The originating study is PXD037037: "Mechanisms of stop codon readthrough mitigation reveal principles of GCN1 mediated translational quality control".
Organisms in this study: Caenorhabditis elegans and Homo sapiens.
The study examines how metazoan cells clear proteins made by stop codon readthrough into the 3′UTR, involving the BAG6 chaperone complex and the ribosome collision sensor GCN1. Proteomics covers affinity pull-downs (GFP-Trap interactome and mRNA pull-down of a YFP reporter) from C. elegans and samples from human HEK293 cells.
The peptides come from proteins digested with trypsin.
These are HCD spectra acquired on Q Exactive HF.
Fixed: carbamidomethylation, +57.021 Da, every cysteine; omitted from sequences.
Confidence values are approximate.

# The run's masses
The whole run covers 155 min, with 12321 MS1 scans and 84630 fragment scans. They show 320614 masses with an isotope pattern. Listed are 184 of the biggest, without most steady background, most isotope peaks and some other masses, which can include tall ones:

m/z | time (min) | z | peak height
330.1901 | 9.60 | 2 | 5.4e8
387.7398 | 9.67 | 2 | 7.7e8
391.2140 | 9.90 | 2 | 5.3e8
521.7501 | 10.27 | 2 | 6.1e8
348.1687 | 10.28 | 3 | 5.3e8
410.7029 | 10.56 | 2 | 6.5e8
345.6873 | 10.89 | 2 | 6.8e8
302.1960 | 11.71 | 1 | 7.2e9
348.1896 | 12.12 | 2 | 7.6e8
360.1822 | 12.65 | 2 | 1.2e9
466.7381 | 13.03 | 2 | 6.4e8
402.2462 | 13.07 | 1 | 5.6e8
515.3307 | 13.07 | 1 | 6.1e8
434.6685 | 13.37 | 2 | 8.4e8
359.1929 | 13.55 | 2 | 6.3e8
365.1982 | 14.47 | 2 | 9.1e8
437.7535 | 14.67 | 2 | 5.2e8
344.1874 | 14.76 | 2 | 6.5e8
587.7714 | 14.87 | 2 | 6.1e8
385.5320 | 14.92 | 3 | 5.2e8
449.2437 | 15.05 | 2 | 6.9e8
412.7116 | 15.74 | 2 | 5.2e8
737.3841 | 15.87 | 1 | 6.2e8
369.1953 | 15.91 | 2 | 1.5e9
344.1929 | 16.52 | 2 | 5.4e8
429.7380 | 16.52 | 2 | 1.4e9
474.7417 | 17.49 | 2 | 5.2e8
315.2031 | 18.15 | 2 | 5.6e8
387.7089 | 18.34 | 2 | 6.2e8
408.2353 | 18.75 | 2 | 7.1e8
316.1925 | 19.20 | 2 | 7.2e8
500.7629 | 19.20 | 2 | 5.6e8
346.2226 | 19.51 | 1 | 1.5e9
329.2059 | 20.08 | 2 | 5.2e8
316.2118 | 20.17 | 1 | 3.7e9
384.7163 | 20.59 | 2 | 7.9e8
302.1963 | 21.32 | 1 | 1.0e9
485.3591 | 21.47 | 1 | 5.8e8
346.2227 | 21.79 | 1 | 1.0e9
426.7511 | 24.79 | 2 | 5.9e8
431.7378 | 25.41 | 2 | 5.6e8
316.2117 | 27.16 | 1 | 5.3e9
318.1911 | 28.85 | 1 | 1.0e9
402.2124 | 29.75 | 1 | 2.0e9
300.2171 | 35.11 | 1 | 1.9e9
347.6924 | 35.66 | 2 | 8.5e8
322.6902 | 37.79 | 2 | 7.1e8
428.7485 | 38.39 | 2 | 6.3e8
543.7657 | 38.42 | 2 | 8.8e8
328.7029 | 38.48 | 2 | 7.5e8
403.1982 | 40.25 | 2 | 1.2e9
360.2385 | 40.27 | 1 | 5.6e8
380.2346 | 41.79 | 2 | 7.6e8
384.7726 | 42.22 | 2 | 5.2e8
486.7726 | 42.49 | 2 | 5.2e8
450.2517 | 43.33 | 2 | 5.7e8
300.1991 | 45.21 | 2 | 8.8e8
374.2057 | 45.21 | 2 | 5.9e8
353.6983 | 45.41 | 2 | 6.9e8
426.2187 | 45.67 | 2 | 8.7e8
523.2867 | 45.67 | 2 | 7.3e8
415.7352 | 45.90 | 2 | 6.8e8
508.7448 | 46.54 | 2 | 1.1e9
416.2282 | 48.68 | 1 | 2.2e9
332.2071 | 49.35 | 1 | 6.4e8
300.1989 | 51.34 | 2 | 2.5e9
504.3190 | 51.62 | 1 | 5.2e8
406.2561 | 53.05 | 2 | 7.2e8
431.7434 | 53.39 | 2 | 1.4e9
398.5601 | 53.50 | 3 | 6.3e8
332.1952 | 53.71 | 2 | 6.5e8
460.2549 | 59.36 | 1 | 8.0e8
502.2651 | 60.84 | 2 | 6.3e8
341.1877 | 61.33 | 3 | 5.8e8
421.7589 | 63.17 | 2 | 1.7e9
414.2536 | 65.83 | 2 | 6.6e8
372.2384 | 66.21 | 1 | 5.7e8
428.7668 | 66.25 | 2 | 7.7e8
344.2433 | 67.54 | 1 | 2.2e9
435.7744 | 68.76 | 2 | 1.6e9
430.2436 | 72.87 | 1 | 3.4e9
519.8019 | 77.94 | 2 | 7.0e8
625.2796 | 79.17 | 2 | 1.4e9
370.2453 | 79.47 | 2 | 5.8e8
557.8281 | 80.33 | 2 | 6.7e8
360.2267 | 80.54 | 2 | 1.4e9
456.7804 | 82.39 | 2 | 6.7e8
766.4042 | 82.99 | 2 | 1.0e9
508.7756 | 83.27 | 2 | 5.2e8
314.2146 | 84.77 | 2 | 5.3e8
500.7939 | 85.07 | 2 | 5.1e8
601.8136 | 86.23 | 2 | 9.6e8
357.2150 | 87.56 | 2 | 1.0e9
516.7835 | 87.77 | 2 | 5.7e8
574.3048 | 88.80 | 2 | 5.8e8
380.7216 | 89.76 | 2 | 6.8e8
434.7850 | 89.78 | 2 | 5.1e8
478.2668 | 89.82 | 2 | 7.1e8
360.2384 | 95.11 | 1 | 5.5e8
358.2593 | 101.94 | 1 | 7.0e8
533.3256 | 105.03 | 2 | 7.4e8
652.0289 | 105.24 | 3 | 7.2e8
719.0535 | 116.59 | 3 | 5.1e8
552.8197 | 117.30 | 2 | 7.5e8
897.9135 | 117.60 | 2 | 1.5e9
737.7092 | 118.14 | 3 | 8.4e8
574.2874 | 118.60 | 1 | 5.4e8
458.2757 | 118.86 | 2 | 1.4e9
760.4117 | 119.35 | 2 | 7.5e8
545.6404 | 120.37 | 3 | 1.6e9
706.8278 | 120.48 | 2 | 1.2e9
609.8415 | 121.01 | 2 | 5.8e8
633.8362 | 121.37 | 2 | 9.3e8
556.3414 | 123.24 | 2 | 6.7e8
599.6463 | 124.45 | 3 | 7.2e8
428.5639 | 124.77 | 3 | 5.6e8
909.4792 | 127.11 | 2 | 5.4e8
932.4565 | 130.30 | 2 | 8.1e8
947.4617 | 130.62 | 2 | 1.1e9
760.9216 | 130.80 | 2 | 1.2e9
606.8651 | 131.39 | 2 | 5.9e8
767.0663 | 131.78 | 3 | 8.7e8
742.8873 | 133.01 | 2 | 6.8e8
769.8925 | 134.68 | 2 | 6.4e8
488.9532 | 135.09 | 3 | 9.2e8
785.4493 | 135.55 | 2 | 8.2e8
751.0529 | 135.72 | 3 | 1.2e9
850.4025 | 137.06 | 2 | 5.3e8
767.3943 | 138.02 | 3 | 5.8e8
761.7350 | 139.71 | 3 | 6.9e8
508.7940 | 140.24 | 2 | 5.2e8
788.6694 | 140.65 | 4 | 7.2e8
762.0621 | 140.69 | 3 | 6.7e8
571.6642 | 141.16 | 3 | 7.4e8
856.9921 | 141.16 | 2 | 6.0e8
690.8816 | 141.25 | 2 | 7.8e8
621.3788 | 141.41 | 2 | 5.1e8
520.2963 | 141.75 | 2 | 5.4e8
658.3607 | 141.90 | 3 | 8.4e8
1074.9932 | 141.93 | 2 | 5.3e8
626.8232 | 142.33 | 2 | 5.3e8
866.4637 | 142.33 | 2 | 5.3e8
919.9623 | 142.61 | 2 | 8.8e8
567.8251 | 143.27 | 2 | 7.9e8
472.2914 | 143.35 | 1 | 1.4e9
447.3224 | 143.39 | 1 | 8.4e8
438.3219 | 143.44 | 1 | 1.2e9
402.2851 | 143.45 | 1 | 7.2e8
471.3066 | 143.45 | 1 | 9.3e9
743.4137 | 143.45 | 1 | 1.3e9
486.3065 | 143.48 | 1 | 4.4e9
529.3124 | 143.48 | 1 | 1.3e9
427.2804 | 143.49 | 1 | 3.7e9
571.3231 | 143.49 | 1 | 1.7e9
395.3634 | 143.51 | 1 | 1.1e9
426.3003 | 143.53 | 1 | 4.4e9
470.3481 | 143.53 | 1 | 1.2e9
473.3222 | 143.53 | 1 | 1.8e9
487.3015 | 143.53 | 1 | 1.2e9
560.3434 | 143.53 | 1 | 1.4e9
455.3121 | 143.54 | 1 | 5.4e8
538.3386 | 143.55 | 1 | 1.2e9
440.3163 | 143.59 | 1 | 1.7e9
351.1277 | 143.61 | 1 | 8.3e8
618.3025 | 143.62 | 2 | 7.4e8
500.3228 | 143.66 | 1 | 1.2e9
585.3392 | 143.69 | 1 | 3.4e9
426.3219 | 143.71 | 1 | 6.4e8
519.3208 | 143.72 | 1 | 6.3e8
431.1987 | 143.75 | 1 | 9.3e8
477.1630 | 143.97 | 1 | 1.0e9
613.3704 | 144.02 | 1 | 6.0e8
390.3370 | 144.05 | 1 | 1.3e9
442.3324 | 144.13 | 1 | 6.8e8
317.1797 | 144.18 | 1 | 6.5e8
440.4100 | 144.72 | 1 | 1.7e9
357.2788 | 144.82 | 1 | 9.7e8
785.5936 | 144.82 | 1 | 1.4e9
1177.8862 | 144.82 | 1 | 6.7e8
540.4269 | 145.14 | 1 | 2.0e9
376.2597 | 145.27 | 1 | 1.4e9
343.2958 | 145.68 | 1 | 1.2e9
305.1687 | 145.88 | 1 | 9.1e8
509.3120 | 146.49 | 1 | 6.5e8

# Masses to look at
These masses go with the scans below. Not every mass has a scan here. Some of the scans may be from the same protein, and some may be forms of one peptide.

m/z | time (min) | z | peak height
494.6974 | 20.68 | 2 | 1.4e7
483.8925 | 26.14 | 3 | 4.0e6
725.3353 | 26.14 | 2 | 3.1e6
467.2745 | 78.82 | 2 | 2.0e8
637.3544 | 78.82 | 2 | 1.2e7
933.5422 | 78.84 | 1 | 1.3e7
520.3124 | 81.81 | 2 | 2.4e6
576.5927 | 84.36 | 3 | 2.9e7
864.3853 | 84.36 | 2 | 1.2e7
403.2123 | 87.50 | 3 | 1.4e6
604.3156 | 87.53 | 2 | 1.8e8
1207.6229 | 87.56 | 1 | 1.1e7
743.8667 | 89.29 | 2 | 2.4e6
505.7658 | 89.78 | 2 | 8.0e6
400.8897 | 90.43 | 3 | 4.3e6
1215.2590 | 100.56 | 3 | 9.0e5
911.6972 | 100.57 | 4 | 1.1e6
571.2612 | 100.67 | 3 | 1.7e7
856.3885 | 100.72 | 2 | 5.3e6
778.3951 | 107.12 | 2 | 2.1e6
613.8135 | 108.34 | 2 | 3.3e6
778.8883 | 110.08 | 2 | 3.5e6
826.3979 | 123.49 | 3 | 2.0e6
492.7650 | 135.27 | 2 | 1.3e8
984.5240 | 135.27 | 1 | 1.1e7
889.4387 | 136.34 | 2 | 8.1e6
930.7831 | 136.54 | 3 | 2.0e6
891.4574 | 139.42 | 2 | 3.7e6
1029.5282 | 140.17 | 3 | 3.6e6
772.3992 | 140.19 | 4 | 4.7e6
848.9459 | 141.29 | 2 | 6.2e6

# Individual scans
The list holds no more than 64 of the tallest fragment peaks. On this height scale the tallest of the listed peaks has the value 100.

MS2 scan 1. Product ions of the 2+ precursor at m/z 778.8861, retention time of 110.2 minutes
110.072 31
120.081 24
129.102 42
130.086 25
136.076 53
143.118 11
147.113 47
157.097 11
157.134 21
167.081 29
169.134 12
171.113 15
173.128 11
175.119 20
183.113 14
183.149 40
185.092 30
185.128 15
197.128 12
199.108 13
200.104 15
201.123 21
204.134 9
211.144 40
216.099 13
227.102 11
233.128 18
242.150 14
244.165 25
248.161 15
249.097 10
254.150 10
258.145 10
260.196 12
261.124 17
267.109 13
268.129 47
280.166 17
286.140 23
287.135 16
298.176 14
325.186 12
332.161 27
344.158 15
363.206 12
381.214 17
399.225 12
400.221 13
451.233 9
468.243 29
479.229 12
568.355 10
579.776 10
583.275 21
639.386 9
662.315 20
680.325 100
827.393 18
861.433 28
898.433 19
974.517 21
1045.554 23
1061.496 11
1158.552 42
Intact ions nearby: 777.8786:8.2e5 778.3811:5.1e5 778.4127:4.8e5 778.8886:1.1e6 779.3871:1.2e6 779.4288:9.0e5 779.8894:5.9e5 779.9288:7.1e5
Peak assignments: y1 +K (147.113), y2 +T (248.161), y4 +GY (468.243), y5 +N[+0.9840] (583.275), y6 +P (680.325), y7 +F (827.393), y8 +A (898.433), y9 +Y (1061.496), y10 +P (1158.552), y10++ (579.776), b2 +LP (211.144), b3 +S (298.176), b4 +T (399.225), y1-H2O (129.102), y1-NH3 (130.086), y6-H2O (662.315), b3-H2O (280.166), b4-H2O (381.214), a2 (183.149), internal PS-CO (157.097), internal PS-H2O (167.081), internal TP-CO (171.113), internal PS (185.092), internal TP (199.108), internal PY-CO (233.128), internal PY (261.124), internal PST-H2O (268.129), internal PST (286.140), internal PYA (332.161), internal PYAF (479.229), imm F (120.081), imm Y (136.076)
Top hit: LPSTPYAFPN[+0.9840]GYTK [99%]

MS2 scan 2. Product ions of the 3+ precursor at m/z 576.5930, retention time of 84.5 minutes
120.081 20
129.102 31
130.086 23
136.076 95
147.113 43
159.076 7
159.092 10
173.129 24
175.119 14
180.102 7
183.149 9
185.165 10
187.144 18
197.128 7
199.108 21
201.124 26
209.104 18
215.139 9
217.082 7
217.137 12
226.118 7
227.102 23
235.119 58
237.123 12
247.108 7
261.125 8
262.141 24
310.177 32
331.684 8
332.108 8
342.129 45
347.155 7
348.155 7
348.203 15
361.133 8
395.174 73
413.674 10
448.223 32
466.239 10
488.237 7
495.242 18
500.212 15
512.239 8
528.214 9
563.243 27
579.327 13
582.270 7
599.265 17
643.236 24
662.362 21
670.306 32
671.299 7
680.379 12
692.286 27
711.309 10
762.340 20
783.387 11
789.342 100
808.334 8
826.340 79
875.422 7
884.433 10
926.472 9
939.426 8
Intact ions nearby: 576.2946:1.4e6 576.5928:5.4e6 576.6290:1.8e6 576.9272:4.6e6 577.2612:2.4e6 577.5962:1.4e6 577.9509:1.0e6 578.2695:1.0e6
Peak assignments: y1 +K (147.113), y2 +D (262.141), y3 +W (448.223), y4 +D (563.243), y5 +E (692.286), y6 +P (789.342), y6++ (395.174), b2 +PH (235.119), b3 +L (348.203), b4 +M[+15.9949] (495.242), b5 +S (582.270), b6 +E (711.309), b7 +D (826.340), b7++ (413.674), b8 +I (939.426), y1-H2O (129.102), y1-NH3 (130.086), b6-H2O++ (347.155), b7-CH4SO (762.340), b7-H2O (808.334), b8-CH4SO (875.422), internal PE-CO (199.108), internal SE (217.082), internal PE (227.102), internal LM[+15.9949] (261.125), internal SED (332.108), internal PED (342.129), internal PEDWD (643.236), imm W (159.092)
Top hit: PHLM[+15.9949]SEDIPEDWDK [99%]

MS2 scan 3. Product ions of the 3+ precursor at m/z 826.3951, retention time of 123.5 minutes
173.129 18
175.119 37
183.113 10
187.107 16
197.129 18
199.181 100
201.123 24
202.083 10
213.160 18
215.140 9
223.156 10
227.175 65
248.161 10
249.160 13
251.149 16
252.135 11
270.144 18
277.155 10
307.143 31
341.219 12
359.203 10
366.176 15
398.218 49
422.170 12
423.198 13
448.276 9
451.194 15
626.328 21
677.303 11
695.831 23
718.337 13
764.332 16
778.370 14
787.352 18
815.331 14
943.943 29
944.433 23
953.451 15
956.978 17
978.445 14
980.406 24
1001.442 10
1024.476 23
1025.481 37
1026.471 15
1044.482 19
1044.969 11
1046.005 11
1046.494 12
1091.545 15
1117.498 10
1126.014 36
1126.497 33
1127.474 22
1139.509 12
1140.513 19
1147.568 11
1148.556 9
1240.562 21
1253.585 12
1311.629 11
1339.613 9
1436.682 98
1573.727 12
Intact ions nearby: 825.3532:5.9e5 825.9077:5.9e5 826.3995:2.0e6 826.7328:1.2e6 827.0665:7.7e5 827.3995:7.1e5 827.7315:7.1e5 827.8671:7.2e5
Peak assignments: y1 +R (175.119), y5 (677.303), y6 +S (764.332), y8 +SE (980.406), y9 +F (1127.474), y10 +L (1240.562), y11 +V (1339.613), y12 +P (1436.682), y13 +H (1573.727), y16++ +PSE (943.943), y18++ +SN (1044.482), y19++ +Y (1126.014), b2 +IL (227.175), y13-H2O++ (778.370), y19-NH3++ (1117.498), b9-NH3 (1024.476), a2 (199.181), internal PV (197.129), internal SN (202.083), internal VL (213.160), internal LY-CO (249.160), internal LY (277.155), internal PSEH (451.194)
Top hit: ILYSNPSEHPVLFSESSWNDR [99%]

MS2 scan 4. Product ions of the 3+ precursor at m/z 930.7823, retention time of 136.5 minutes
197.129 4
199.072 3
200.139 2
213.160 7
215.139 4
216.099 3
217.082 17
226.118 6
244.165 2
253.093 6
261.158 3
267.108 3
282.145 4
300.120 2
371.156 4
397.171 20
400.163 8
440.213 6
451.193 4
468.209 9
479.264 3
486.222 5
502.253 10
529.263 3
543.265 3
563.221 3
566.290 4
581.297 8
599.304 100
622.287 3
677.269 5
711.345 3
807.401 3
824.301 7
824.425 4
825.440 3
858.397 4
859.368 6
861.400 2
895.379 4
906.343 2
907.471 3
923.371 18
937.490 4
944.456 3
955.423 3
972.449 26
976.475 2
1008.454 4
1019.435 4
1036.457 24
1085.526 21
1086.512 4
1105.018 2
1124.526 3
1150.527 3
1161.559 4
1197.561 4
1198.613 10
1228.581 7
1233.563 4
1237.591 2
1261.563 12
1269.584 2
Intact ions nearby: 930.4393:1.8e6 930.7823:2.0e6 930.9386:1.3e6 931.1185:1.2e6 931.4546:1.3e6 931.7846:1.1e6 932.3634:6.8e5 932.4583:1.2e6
Peak assignments: y11 (1228.581), b2 +IV (213.160), b4 +EH (479.264), b5 +S (566.290), b7 +YE (858.397), b8 +N (972.449), b9 +I (1085.526), b9++ (543.265), b10 +L (1198.613), b19++ (1105.018), b20++ +L (1161.559), y2-H2O (217.082), b6-H2O (711.345), b8-NH3 (955.423), internal PSEH (451.193)
Top hit: IVEHSYENILYSNPSEHPVLFSES [90%]

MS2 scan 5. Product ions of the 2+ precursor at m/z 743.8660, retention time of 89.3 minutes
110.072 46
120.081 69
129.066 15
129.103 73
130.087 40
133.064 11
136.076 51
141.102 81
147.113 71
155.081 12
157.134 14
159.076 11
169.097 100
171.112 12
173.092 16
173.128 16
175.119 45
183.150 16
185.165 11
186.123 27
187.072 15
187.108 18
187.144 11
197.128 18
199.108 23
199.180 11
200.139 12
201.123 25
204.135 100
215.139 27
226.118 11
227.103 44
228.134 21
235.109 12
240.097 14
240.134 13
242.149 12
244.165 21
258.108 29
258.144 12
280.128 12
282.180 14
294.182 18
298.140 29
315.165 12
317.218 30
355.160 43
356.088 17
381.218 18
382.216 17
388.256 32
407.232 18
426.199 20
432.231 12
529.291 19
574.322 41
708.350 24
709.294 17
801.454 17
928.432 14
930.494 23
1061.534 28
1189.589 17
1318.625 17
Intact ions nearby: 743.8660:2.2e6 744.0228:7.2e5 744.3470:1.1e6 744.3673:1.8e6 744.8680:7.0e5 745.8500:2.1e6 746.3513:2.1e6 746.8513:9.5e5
Peak assignments: y1 +K (147.113), y2 +G (204.135), y3 +I (317.218), y4 +A (388.256), y6 +GE (574.322), y8 +NI (801.454), y9 +E (930.494), y10 +M (1061.534), y11 +Q (1189.589), y12 +E (1318.625), y13++ +P (708.350), b2 +AP (169.097), b3 +E (298.140), b4 +Q (426.199), y1-H2O (129.103), y1-NH3 (130.087), y2-H2O (186.123), y2-NH3 (187.108), b3-H2O (280.128), a2 (141.102), internal GE-CO (159.076), internal IG (171.112), internal GE (187.072), internal PE-CO (199.108), internal NI-CO (200.139), internal PE (227.103), internal NI (228.134), internal EQ-H2O (240.097), internal AIG (242.149), internal EQ (258.108), internal PEQ (355.160)
Top hit: APEQMENIGEAIGK [99%]

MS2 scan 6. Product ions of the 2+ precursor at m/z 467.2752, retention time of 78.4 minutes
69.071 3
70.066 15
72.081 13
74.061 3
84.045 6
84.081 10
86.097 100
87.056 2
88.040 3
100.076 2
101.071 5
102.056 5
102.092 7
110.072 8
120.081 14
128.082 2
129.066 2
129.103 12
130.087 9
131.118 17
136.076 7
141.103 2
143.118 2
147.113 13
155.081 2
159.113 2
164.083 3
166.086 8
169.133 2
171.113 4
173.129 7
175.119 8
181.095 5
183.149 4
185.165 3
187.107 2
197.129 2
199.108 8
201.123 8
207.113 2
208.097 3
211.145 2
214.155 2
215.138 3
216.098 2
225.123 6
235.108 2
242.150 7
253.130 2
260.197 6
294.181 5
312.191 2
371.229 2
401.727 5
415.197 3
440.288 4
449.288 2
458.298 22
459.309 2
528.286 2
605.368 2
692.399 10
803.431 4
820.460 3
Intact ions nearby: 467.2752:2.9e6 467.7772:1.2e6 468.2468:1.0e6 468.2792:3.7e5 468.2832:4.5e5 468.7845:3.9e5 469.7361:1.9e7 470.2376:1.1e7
Peak assignments: y1 +K (147.113), y2 +I (260.197), y4 +PT (458.298), y5 +F (605.368), y6 +S (692.399), y7 +Q (820.460), b2 +IQ (242.150), y1-H2O (129.103), y1-NH3 (130.087), y4-H2O (440.288), y5-H2O++ (294.181), y7-NH3 (803.431), y7-H2O++ (401.727), b2-NH3 (225.123), a2 (214.155), internal PT-CO (171.113), internal PT-H2O (181.095), internal TI-H2O (197.129), internal PT (199.108), internal SF-CO (207.113), internal TI (215.138), internal QS (216.098), internal SF (235.108), internal PTI (312.191), imm P (70.066), imm T (74.061), imm Q-NH3 (84.045), imm K-NH3 (84.081), imm L/I (86.097), imm Q (101.071), imm F (120.081)
Top hit: IQSFPTIK [99%]

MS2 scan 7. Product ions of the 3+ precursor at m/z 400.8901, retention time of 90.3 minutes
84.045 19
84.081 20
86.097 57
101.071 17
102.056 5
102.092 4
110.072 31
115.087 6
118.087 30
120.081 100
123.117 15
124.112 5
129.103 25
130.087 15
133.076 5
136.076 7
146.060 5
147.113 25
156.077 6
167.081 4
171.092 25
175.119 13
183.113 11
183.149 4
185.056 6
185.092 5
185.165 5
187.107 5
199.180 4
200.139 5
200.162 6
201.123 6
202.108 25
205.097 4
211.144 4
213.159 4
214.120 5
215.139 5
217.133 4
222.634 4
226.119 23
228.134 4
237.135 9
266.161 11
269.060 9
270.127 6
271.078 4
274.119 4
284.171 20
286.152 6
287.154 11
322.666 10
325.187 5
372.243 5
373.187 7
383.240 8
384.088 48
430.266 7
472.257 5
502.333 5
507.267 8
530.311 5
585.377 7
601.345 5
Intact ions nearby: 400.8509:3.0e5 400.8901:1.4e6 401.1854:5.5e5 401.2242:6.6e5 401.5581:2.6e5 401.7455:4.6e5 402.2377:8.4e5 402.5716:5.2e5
Peak assignments: y1 +K (147.113), y2 +H (284.171), y3 +V (383.240), y4 +F (530.311), y5 +A (601.345), b3 +FPQ (373.187), b4 +V (472.257), y1-H2O (129.103), y1-NH3 (130.087), y2-H2O (266.161), a2 (217.133), internal PQV (325.187), imm Q-NH3 (84.045), imm K-NH3 (84.081), imm Q (101.071), imm H (110.072), imm F (120.081)
Top hit: FPQVQAFVHK [99%]

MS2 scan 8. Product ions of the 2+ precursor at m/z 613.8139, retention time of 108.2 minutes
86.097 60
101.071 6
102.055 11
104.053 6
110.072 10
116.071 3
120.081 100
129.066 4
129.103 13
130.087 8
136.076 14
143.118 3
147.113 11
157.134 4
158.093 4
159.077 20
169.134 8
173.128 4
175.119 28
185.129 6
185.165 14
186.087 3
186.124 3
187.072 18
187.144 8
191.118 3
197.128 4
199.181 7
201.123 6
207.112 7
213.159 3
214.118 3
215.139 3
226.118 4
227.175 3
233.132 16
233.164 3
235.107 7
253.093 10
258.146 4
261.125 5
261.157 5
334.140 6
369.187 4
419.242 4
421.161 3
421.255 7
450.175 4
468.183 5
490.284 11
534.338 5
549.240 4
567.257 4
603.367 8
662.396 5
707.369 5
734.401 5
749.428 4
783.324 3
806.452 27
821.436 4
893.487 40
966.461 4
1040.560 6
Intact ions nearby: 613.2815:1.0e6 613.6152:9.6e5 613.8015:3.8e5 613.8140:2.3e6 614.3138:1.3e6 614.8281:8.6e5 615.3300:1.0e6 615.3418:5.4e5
Peak assignments: y1 +R (175.119), y3 +FV (421.255), y4 +I (534.338), y5 +Q (662.396), y6 +S (749.428), y7 +G (806.452), y8 +S (893.487), y9 +F (1040.560), b2 +DA (187.072), b3 +F (334.140), y1-NH3 (158.093), a2 (159.077), internal FS-CO (207.112), internal FS (235.107), imm L/I (86.097), imm Q (101.071), imm F (120.081)
Top hit: DAFSGSQIFVR [99%]

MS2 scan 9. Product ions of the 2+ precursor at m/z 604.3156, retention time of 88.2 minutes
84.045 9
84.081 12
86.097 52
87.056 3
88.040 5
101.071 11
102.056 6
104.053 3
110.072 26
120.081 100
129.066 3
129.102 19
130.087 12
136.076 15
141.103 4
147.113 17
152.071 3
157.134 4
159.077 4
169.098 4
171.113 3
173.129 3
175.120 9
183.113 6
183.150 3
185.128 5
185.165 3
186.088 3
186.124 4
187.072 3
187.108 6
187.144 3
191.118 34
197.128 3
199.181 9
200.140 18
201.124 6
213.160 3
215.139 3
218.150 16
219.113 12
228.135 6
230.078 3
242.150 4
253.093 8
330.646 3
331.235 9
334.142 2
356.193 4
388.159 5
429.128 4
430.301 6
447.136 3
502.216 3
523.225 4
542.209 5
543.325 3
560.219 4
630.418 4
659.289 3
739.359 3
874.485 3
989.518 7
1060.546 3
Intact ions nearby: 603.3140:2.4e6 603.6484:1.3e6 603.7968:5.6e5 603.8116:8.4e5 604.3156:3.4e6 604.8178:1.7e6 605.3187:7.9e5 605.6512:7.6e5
Peak assignments: y1 +K (147.113), y2 +A (218.150), y3 +I (331.235), y4 +V (430.301), y6 +SI (630.418), y8 +DE (874.485), y9 +D (989.518), y10 +A (1060.546), b2 +FA (219.113), b3 +D (334.142), y1-H2O (129.102), y1-NH3 (130.087), y2-H2O (200.140), y2-NH3 (201.124), a2 (191.118), internal IA-CO (157.134), internal AD-CO (159.077), internal IA (185.128), internal IV-CO (185.165), internal AD (187.072), internal IV (213.160), internal DDES (447.136), imm E-H2O (84.045), imm K-NH3 (84.081), imm L/I (86.097), imm D (88.040), imm E (102.056), imm F (120.081)
Top hit: FADDESIVIAK [99%]

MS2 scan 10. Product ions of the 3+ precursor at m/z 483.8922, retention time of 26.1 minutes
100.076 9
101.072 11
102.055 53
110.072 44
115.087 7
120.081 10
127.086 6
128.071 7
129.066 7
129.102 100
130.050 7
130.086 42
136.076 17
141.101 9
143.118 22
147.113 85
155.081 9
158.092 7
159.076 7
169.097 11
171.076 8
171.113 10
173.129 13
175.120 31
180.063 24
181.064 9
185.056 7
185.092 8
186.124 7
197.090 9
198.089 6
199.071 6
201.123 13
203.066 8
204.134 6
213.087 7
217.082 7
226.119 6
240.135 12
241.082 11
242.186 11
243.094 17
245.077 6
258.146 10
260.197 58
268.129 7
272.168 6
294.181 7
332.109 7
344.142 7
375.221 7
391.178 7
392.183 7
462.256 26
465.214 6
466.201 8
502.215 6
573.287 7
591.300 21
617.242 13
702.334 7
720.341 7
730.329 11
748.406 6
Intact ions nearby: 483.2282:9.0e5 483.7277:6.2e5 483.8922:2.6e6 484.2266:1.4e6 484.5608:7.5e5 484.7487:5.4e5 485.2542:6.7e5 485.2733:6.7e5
Peak assignments: y1 +K (147.113), y2 +I (260.197), y3 +D (375.221), y4 +S (462.256), y5 +E (591.300), y6 +E (720.341), b2 +IK (242.186), b6 (730.329), y1-H2O (129.102), y1-NH3 (130.086), y5-H2O (573.287), y6-H2O (702.334), internal ESD (332.109), internal KEED (502.215), imm E (102.055)
Top hit: IKEEDDEESDIK [99%]

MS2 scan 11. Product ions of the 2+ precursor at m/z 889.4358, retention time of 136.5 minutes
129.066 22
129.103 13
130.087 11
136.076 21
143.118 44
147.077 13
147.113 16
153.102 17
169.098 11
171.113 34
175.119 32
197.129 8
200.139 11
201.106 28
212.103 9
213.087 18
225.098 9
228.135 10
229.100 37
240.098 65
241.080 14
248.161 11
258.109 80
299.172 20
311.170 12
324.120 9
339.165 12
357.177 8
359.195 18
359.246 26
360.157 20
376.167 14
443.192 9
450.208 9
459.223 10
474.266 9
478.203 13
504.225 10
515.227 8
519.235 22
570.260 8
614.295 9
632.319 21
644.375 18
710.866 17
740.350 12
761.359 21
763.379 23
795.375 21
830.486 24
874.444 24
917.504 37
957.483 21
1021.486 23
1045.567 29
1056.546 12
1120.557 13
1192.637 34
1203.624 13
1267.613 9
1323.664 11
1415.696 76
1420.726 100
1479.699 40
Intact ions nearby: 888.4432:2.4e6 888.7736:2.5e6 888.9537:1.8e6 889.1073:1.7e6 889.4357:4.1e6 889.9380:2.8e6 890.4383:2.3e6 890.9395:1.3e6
Peak assignments: y1 +R (175.119), y4 +CPS (519.235), y5 +L (632.319), y6 +E (761.359), y7 +L (874.444), y8 +M[+15.9949] (1021.486), y9 +V (1120.557), y10 +F (1267.613), y12 +PD (1479.699), y12++ (740.350), b2 +AV (171.113), b3 +Q (299.172), y8-CH4SO (957.483), y9-CH4SO (1056.546), y10-CH4SO (1203.624), y12-CH4SO (1415.696), y13-H2O++ (795.375), b2-H2O (153.102), a2 (143.118), internal PDF (360.157), internal PDFV (459.223)
Top hit: AVQPDFVM[+15.9949]LELCPSR [99%]
Another precursor seems to contribute: EQVPMFQSSVAVDLAR, charge 2, m/z 888.95; its peaks: b2 (258.109), b3 (357.177), y4 (474.266), y6 (644.375), y9 (917.504), y10 (1045.567), y11 (1192.637), y13 (1420.726)

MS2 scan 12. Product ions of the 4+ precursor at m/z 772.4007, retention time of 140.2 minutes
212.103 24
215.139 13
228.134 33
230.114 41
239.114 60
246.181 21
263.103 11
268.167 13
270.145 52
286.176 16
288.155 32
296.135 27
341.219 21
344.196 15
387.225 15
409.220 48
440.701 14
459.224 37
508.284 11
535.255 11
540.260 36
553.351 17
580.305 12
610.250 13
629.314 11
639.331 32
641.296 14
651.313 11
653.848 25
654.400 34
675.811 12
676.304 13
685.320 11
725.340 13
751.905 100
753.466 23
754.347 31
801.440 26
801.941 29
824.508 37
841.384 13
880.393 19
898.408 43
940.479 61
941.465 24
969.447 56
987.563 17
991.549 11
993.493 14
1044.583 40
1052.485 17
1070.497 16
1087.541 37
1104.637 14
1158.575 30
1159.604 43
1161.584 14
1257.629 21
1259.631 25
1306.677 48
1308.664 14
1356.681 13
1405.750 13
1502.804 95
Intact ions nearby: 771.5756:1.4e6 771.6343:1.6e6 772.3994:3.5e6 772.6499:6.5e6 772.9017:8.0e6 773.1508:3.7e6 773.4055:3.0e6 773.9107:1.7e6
Peak assignments: y2 +VK (246.181), y5 +HAV (553.351), y6 +T (654.400), y7 +V (753.466), y8 +A (824.508), y9 +Y (987.563), y10 +G (1044.583), y11 +D (1159.604), y11++ (580.305), y12 +F (1306.677), y12++ (653.848), y13 +V (1405.750), y14 +P (1502.804), y14++ (751.905), y15++ +V (801.440), b2 +TH (239.114), b3 +G (296.135), b4 +L (409.220), b5 +M (540.260), b6 +V (639.331), b7 +D (754.347), b8 +S (841.384), b9 +G (898.408), b10 +A (969.447), b11 +T (1070.497), b9-H2O (880.393), b9-H2O++ (440.701), b11-H2O (1052.485), b13-H2O++ (641.296), internal TQ-H2O (212.103), internal TQ (230.114), internal FD (263.103), internal SVV-H2O (268.167), internal TSV-H2O (270.145), internal SVV (286.176), internal TSV (288.155), internal PVF (344.196), internal TSVV (387.225), internal PVFD (459.224), y15++ isotope (801.941)
Top hit: THGLMVDSGATQTSVVPVFDGYAVTHAVVK [99%]

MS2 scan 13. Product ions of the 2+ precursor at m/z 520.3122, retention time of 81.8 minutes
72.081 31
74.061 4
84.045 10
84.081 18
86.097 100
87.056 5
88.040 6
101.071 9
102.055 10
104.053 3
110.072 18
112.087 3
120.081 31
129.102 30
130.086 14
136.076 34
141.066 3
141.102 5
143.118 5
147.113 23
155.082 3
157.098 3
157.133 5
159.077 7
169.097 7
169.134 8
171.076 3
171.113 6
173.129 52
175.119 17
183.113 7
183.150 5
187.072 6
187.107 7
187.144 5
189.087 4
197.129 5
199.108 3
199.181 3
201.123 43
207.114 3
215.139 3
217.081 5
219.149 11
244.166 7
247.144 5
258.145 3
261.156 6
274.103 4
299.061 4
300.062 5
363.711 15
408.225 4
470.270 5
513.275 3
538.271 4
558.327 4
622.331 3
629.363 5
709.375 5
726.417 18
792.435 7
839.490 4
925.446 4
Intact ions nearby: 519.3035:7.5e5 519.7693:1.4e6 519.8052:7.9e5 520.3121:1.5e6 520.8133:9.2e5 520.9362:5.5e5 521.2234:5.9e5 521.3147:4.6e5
Peak assignments: y1 +K (147.113), y2 +P (244.166), y5 +LNS (558.327), y6 +A (629.363), y7 +P (726.417), y7++ (363.711), b2 +TV (201.123), y1-H2O (129.102), y1-NH3 (130.086), b2-H2O (183.113), a1 (74.061), a2 (173.129), internal PA-CO (141.102), internal PA (169.097), imm V (72.081), imm K-NH3 (84.081), imm L/I (86.097), imm N (87.056)
Top hit: TVLPALNSPK [99%]

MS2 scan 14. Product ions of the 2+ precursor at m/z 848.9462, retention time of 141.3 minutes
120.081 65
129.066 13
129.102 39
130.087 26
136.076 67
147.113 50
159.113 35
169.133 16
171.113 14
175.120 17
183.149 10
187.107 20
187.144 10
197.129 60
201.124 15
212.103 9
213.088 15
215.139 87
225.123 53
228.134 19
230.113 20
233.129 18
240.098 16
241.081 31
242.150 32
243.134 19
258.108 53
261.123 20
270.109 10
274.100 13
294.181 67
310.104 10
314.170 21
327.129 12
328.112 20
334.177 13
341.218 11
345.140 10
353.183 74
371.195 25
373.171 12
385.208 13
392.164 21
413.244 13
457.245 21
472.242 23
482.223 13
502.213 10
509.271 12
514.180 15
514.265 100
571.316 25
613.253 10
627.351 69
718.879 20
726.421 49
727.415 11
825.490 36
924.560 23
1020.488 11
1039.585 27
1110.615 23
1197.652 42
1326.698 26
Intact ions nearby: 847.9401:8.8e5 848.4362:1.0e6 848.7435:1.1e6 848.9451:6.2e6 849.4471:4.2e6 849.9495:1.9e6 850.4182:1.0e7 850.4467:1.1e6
Peak assignments: y1 +K (147.113), y2 +F (294.181), y3 +Y (457.245), y4 +G (514.265), y5 +I (627.351), y6 +V (726.421), y7 +V (825.490), y7++ (413.244), y8 +V (924.560), y9 +D (1039.585), y10 +A (1110.615), y11 +S (1197.652), y12 +E (1326.698), b2 +EL (243.134), b3 +Q (371.195), y1-H2O (129.102), y1-NH3 (130.087), y13-H2O++ (718.879), b2-H2O (225.123), b3-H2O (353.183), b4-H2O (482.223), a2 (215.139), internal IG (171.113), internal QE-CO (230.113), internal QE-H2O (240.098), internal LQ (242.150), internal QE (258.108), internal DVV (314.170), internal QES-H2O (327.129), internal IGY (334.177), internal QES (345.140), internal SADV (373.171), internal ADVV (385.208), imm F (120.081), imm Y (136.076)
Top hit: ELQESADVVVIGYFK [99%]

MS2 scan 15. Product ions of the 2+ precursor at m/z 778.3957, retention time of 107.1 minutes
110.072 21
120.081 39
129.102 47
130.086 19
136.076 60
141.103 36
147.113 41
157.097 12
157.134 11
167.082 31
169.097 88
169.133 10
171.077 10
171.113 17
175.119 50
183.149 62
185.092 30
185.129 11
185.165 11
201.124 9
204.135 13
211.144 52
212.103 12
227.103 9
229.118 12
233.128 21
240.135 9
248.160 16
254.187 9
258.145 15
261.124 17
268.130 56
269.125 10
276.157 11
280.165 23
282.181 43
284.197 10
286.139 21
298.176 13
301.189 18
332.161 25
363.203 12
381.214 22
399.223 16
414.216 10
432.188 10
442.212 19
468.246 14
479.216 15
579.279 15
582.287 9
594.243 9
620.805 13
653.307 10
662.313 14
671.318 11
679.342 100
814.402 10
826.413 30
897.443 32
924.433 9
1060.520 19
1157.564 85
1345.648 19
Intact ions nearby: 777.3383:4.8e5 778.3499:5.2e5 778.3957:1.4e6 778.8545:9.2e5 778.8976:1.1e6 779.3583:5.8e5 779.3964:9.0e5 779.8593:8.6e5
Against scan 1, the neutral mass is about 0.98 Da lighter. Recurring here: that scan's b2, b3, b4, y1, y2 and y4. Moved by the same mass: that scan's y5 to 582.287, y6 to 679.342, y7 to 826.413, y8 to 897.443, y9 to 1060.520.
Peak assignments: y1 +K (147.113), y2 +T (248.160), y4 +GY (468.246), y5 +N (582.287), y6 +P (679.342), y7 +F (826.413), y8 +A (897.443), y9 +Y (1060.520), y10 +P (1157.564), y10++ (579.279), y12 +ST (1345.648), b2 +LP (211.144), b3 +S (298.176), b4 +T (399.223), y1-H2O (129.102), y1-NH3 (130.086), y6-NH3 (662.313), y11-H2O++ (620.805), b3-H2O (280.165), b4-H2O (381.214), a2 (183.149), internal PS-CO (157.097), internal PS-H2O (167.082), internal PS (185.092), internal PN (212.103), internal PY-CO (233.128), internal PY (261.124), internal PST-H2O (268.130), internal PNG (269.125), internal PST (286.139), internal PYA (332.161), internal PNGY (432.188), imm F (120.081), imm Y (136.076)
Top hit: LPSTPYAFPNGYTK [99%]

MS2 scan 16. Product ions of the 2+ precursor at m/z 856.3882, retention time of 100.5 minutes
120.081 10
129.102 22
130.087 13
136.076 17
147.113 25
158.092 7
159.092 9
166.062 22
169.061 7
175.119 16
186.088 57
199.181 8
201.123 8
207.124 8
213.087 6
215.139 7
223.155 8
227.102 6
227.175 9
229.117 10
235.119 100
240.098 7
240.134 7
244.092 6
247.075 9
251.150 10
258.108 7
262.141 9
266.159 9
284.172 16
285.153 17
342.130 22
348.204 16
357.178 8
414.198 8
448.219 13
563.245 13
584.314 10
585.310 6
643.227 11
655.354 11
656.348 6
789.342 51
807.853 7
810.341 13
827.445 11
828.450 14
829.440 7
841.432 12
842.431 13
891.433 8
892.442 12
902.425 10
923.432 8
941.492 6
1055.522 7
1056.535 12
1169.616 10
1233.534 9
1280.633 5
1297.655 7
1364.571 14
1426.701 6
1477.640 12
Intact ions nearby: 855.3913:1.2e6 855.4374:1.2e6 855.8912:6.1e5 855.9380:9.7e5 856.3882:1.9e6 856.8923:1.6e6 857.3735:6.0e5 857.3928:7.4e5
Compared with scan 2, the neutral mass is about 16.00 Da lighter. Recurring here: scan 2's b2, b3, y1, y2, y3, y4 and y6. Moved by the same mass: scan 2's b7 to 810.341, b8 to 923.432.
Peak assignments: y1 +K (147.113), y2 +D (262.141), y3 +W (448.219), y4 +D (563.245), y6 +PE (789.342), y7 +I (902.425), y10 +SED (1233.534), y11 +M (1364.571), y12 +L (1477.640), y13++ +H (807.853), b2 +PH (235.119), b3 +L (348.204), b7 (810.341), b8 +I (923.432), y1-H2O (129.102), y1-NH3 (130.087), a2 (207.124), internal PED (342.130), imm W (159.092)
Top hit: PHLMSEDIPEDWDK [99%]

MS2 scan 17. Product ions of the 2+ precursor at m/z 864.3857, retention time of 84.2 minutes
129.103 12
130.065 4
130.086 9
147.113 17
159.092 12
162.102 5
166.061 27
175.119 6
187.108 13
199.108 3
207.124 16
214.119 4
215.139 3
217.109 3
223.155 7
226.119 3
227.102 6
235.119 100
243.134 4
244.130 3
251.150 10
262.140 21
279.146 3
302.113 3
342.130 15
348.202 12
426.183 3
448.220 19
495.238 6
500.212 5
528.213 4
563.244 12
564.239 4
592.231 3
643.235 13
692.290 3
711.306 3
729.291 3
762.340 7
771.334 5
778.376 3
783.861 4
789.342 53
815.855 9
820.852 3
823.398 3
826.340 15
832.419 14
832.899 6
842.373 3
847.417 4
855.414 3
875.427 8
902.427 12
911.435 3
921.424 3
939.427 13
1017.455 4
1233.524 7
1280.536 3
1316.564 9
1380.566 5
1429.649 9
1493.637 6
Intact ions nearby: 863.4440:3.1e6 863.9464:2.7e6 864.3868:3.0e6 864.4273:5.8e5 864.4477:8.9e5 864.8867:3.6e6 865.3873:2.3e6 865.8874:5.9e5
Same neutral mass as scan 2, in a different charge state and at about the same time. The peaks in common include that scan's b7, b8, y1, y2, y3, y4, y5 and y6.
Peak assignments: y1 +K (147.113), y2 +D (262.140), y3 +W (448.220), y4 +D (563.244), y5 +E (692.290), y6 +P (789.342), y7 +I (902.427), y8 +D (1017.455), y10 +SE (1233.524), y11 +M[+15.9949] (1380.566), y12 +L (1493.637), y13++ +H (815.855), b2 +PH (235.119), b3 +L (348.202), b4 +M[+15.9949] (495.238), b6 +SE (711.306), b7 +D (826.340), b8 +I (939.427), b11 +PED (1280.536), y1-H2O (129.103), y1-NH3 (130.086), y2-H2O (244.130), y6-H2O (771.334), y11-CH4SO (1316.564), y12-CH4SO (1429.649), y13-CH4SO++ (783.861), b2-H2O (217.109), b7-CH4SO (762.340), b8-CH4SO (875.427), b8-H2O (921.424), a2 (207.124), a8 (911.435), internal PE-CO (199.108), internal HL-CO (223.155), internal PE (227.102), internal HL (251.150), internal DW (302.113), internal PED (342.130), internal PEDW (528.213), internal PEDWD (643.235), imm W (159.092)
Top hit: PHLM[+15.9949]SEDIPEDWDK [99%]

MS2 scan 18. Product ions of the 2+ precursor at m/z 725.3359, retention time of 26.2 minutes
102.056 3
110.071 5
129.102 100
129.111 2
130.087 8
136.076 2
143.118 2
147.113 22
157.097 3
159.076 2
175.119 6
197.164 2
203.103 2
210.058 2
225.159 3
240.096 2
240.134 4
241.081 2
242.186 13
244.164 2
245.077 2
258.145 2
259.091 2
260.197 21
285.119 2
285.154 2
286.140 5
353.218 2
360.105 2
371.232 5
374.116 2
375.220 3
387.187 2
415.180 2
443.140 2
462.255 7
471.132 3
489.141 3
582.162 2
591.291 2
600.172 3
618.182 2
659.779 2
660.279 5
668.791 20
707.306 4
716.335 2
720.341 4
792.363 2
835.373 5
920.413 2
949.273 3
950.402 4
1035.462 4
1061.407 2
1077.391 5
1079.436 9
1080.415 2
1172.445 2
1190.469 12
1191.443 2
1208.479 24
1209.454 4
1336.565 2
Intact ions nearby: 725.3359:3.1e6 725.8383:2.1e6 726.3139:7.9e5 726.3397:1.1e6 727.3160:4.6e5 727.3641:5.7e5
The same neutral mass as scan 10, at another charge and at about the same time. Recurring here: that scan's b2, y1, y2, y3, y4 and y6.
Peak assignments: y1 +K (147.113), y2 +I (260.197), y3 +D (375.220), y4 +S (462.255), y6 +EE (720.341), y7 +D (835.373), y8 +D (950.402), y9 +E (1079.436), y10 +E (1208.479), y11 +K (1336.565), y11++ (668.791), b2 +IK (242.186), b3 +E (371.232), b10 (1190.469), y1-H2O (129.102), y1-NH3 (130.087), y10-NH3 (1191.443), y11-H2O++ (659.779), y11-NH3++ (660.279), b2-NH3 (225.159), b3-H2O (353.218), precursor-H2O++ (716.335), internal KE-H2O (240.134), internal EE-H2O (241.081), internal ED (245.077), internal KE (258.145), internal EE (259.091), internal EDD (360.105), internal EED (374.116), internal KEE (387.187), imm E (102.056)
Top hit: IKEEDDEESDIK [99%]

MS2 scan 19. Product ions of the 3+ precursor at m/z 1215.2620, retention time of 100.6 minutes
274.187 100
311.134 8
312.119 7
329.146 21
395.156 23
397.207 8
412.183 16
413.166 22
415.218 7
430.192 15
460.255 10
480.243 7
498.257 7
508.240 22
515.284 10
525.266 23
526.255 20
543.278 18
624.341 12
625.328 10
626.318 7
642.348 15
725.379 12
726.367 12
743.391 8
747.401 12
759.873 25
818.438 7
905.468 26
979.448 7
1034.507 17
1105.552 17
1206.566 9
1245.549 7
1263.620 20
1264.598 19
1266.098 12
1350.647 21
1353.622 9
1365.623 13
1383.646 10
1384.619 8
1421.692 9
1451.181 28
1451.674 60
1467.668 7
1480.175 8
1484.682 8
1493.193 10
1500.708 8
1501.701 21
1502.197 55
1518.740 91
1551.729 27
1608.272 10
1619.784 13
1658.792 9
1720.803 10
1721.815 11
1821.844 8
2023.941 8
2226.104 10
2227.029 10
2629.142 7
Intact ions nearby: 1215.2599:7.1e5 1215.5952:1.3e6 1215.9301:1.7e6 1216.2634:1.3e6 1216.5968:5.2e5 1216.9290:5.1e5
Peak assignments: y2 +VR (274.187), y4 +AD (460.255), y7 +STV (747.401), y8 +A (818.438), y9 +S (905.468), y10 +E (1034.507), y11 +A (1105.552), y13 +GT (1263.620), y14 +S (1350.647), y15 +A (1421.692), y16 +P (1518.740), y16++ (759.873), y17 +T (1619.784), y26++ (1266.098), y30++ (1451.181), y31++ +T (1501.701), b3 +QAE (329.146), b4 +T (430.192), b5 +L (543.278), b6 +V (642.348), b7 +T (743.391), b17 (1721.815), y16-H2O (1500.708), y31-NH3++ (1493.193), b3-H2O (311.134), b3-NH3 (312.119), b4-H2O (412.183), b4-NH3 (413.166), b5-H2O (525.266), b5-NH3 (526.255), b6-H2O (624.341), b6-NH3 (625.328), b7-H2O (725.379), b7-NH3 (726.367), a5 (515.284), internal AETL (415.218), y30++ isotope (1451.674), y31++ isotope (1502.197)
Top hit: QAETLVTPVSSPHASDTTTTTPASGTAESASTVADVR [99%]

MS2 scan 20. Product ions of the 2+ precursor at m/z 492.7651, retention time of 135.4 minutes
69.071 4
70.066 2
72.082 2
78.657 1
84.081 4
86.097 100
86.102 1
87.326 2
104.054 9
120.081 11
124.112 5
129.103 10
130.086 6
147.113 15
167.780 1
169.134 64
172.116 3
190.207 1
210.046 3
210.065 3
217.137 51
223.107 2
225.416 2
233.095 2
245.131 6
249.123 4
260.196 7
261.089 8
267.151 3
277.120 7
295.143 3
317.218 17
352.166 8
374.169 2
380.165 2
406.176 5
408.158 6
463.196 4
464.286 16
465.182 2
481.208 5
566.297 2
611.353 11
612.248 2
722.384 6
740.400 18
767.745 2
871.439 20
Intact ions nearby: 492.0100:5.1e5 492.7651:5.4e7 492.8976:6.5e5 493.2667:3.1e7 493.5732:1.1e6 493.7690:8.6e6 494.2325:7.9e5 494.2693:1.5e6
Peak assignments: y1 +K (147.113), y2 +L (260.196), y3 +G (317.218), y4 +F (464.286), y5 +F (611.353), y6 +E (740.400), y7 +M (871.439), b2 +IM (245.131), b3 +E (374.169), y1-H2O (129.103), y1-NH3 (130.086), y6-H2O (722.384), a2 (217.137), internal ME-CO (233.095), internal EF-CO (249.123), internal ME (261.089), internal FF-CO (267.151), internal EF (277.120), internal FF (295.143), internal FFG (352.166), internal MEF (408.158), internal EFFG (481.208), imm K-NH3 (84.081), imm L/I (86.097), imm M (104.054), imm F (120.081)
Top hit: IMEFFGLK [99%]

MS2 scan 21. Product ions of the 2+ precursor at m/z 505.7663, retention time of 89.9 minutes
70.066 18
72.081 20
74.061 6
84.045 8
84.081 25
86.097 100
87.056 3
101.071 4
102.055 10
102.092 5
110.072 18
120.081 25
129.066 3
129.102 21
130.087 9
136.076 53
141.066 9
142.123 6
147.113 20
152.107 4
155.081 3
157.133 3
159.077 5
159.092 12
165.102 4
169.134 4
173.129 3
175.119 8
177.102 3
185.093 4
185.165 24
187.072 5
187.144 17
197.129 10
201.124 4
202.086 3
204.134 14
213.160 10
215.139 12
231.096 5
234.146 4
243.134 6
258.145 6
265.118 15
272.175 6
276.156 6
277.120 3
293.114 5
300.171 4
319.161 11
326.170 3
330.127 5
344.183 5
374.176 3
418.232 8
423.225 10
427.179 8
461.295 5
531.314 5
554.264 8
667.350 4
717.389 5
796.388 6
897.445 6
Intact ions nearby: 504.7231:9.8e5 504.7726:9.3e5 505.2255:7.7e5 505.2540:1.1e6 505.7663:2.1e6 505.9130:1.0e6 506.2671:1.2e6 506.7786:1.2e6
Peak assignments: y1 +K (147.113), y2 +E (276.156), y3 +F (423.225), y4 +M (554.264), y5 +I (667.350), y6 +E (796.388), y7 +T (897.445), b2 +LT (215.139), b3 +E (344.183), y1-H2O (129.102), y1-NH3 (130.087), y2-H2O (258.145), b2-H2O (197.129), b3-H2O (326.170), a2 (187.144), internal EIM (374.176), imm T (74.061), imm E-H2O (84.045), imm K-NH3 (84.081), imm L/I (86.097), imm E (102.055), imm F (120.081)
Top hit: LTEIMFEK [99%]

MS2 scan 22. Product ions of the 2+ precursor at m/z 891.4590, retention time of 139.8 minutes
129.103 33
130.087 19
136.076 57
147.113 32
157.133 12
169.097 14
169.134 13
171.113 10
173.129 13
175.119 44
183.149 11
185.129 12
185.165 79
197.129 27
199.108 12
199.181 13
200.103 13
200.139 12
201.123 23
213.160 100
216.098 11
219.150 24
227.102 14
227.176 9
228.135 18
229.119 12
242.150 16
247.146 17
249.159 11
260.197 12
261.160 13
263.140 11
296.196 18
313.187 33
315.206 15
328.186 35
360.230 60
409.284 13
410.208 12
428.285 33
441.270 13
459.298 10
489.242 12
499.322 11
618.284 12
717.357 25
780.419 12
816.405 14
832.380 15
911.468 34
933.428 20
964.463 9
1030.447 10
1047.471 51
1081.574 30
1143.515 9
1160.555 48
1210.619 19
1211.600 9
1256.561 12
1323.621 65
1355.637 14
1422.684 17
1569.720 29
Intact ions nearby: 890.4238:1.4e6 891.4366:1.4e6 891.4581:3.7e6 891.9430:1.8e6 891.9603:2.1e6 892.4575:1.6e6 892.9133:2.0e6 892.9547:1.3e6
Peak assignments: y1 +R (175.119), y4 +ENA (489.242), y5 +E (618.284), y6 +V (717.357), y7 +D (832.380), y8 +T (933.428), y9 +N (1047.471), y10 +I (1160.555), y11 +Y (1323.621), y12 +V (1422.684), b2 +VL (213.160), b3 +F (360.230), b4 +V (459.298), y9-NH3 (1030.447), a2 (185.165), internal IN-CO (200.139), internal VE-CO (201.123), internal NT (216.098), internal FV-CO (219.150), internal IN (228.135), internal VE (229.119), internal FV (247.146), internal LF (261.160), internal VY (263.140), internal FVY (410.208), imm Y (136.076)
Top hit: VLFVYINTDVEENAR [99%]

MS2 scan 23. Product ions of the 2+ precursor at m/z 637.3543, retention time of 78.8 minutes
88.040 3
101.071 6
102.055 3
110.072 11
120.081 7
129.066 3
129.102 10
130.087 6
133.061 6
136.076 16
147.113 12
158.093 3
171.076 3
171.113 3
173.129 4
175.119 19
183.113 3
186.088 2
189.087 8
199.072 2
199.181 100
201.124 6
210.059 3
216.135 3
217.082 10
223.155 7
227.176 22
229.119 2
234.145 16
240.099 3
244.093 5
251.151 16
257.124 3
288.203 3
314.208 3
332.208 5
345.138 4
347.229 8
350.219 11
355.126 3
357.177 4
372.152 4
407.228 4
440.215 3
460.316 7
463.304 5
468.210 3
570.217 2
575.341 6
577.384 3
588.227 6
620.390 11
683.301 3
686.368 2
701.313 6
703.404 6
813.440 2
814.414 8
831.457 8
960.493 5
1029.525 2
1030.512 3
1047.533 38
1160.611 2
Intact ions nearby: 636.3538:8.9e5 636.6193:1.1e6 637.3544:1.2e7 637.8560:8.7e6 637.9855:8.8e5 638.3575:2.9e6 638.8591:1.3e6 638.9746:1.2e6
Peak assignments: y1 +K (147.113), y2 +S (234.145), y3 +L (347.229), y4 +L (460.316), y5 +D (575.341), y6 +Q (703.404), y7 +Q (831.457), y8 +E (960.493), y9 +S (1047.533), y10 +I (1160.611), b2 +LI (227.176), b3 +S (314.208), y1-H2O (129.102), y1-NH3 (130.087), y2-H2O (216.135), y6-NH3 (686.368), y7-H2O (813.440), y7-H2O++ (407.228), y9-H2O (1029.525), y9-NH3 (1030.512), a2 (199.181), internal IS-CO (173.129), internal IS-H2O (183.113), internal SE-CO (189.087), internal SE-H2O (199.072), internal IS (201.124), internal SE (217.082), internal DL (229.119), internal QD (244.093), internal QQ (257.124), internal SEQ (345.138), internal QDL (357.177), internal QQD (372.152), imm D (88.040), imm Q (101.071), imm E (102.055)
Top hit: LISEQQDLLSK [99%]

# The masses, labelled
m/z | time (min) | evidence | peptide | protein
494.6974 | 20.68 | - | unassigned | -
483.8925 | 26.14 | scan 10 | IKEEDDEESDIK | ncbp-1
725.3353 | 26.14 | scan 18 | IKEEDDEESDIK | ncbp-1
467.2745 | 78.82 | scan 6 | IQSFPTIK | pdi-2
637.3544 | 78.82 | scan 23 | LISEQQDLLSK | ncbp-1
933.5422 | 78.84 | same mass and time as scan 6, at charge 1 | IQSFPTIK | pdi-2
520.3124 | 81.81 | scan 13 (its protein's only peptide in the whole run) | TVLPALNSPK | cku-80 (rests on one peptide)
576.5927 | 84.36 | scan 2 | PHLM[+15.9949]SEDIPEDWDK | pdi-2
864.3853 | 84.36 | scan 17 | PHLM[+15.9949]SEDIPEDWDK | pdi-2
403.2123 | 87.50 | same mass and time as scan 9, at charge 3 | FADDESIVIAK | pdi-2
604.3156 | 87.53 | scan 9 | FADDESIVIAK | pdi-2
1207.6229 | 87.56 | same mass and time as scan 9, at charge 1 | FADDESIVIAK | pdi-2
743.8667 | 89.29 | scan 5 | APEQMENIGEAIGK | ncbp-1
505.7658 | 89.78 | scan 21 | LTEIMFEK | swsn-6
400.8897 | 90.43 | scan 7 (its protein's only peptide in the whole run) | FPQVQAFVHK | Selenoprotein F (Q9N4C6) (rests on one peptide)
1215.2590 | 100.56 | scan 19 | QAETLVTPVSSPHASDTTTTTPASGTAESASTVADVR | ifg-1
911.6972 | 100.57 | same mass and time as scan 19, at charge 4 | QAETLVTPVSSPHASDTTTTTPASGTAESASTVADVR | ifg-1
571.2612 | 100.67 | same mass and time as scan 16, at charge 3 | PHLMSEDIPEDWDK | pdi-2
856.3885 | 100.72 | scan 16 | PHLMSEDIPEDWDK | pdi-2
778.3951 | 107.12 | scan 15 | LPSTPYAFPNGYTK | swsn-6
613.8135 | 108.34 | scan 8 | DAFSGSQIFVR | ncbp-1
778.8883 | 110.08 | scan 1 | LPSTPYAFPN[+0.9840]GYTK | swsn-6
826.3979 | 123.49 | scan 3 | ILYSNPSEHPVLFSESSWNDR | swsn-6
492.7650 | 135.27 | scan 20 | IMEFFGLK | pdi-2
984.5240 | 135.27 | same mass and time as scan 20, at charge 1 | IMEFFGLK | pdi-2
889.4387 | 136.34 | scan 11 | AVQPDFVM[+15.9949]LELCPSR | TraB domain-containing protein (H2KZA2)
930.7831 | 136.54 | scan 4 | IVEHSYENILYSNPSEHPVLFSES | swsn-6
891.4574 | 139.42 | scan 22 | VLFVYINTDVEENAR | pdi-2
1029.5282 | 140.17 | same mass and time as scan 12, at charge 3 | THGLMVDSGATQTSVVPVFDGYAVTHAVVK | swsn-6
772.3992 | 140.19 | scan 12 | THGLMVDSGATQTSVVPVFDGYAVTHAVVK | swsn-6
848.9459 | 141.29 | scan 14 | ELQESADVVVIGYFK | pdi-2

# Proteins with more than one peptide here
- Scans 1, 3, 4, 12, 15 and 21: 5 peptides of Actin-related protein 4 (swsn-6, Q9N4N4). These scans cover residues 108-136, 142-149, 171-200 and 288-301 of its 436 residues.
- Scans 2, 6, 9, 14, 16, 17, 20 and 22: 6 peptides of Protein disulfide-isomerase 2 (pdi-2, Q17770). These scans cover residues 144-158, 282-304, 349-362, 410-420 and 433-440 of its 493 residues.
- Scans 5, 8, 10, 18 and 23: 4 peptides of Nuclear cap-binding protein subunit 1 (ncbp-1, O01763). These scans cover residues 108-118, 188-201, 444-454 and 665-676 of its 798 residues.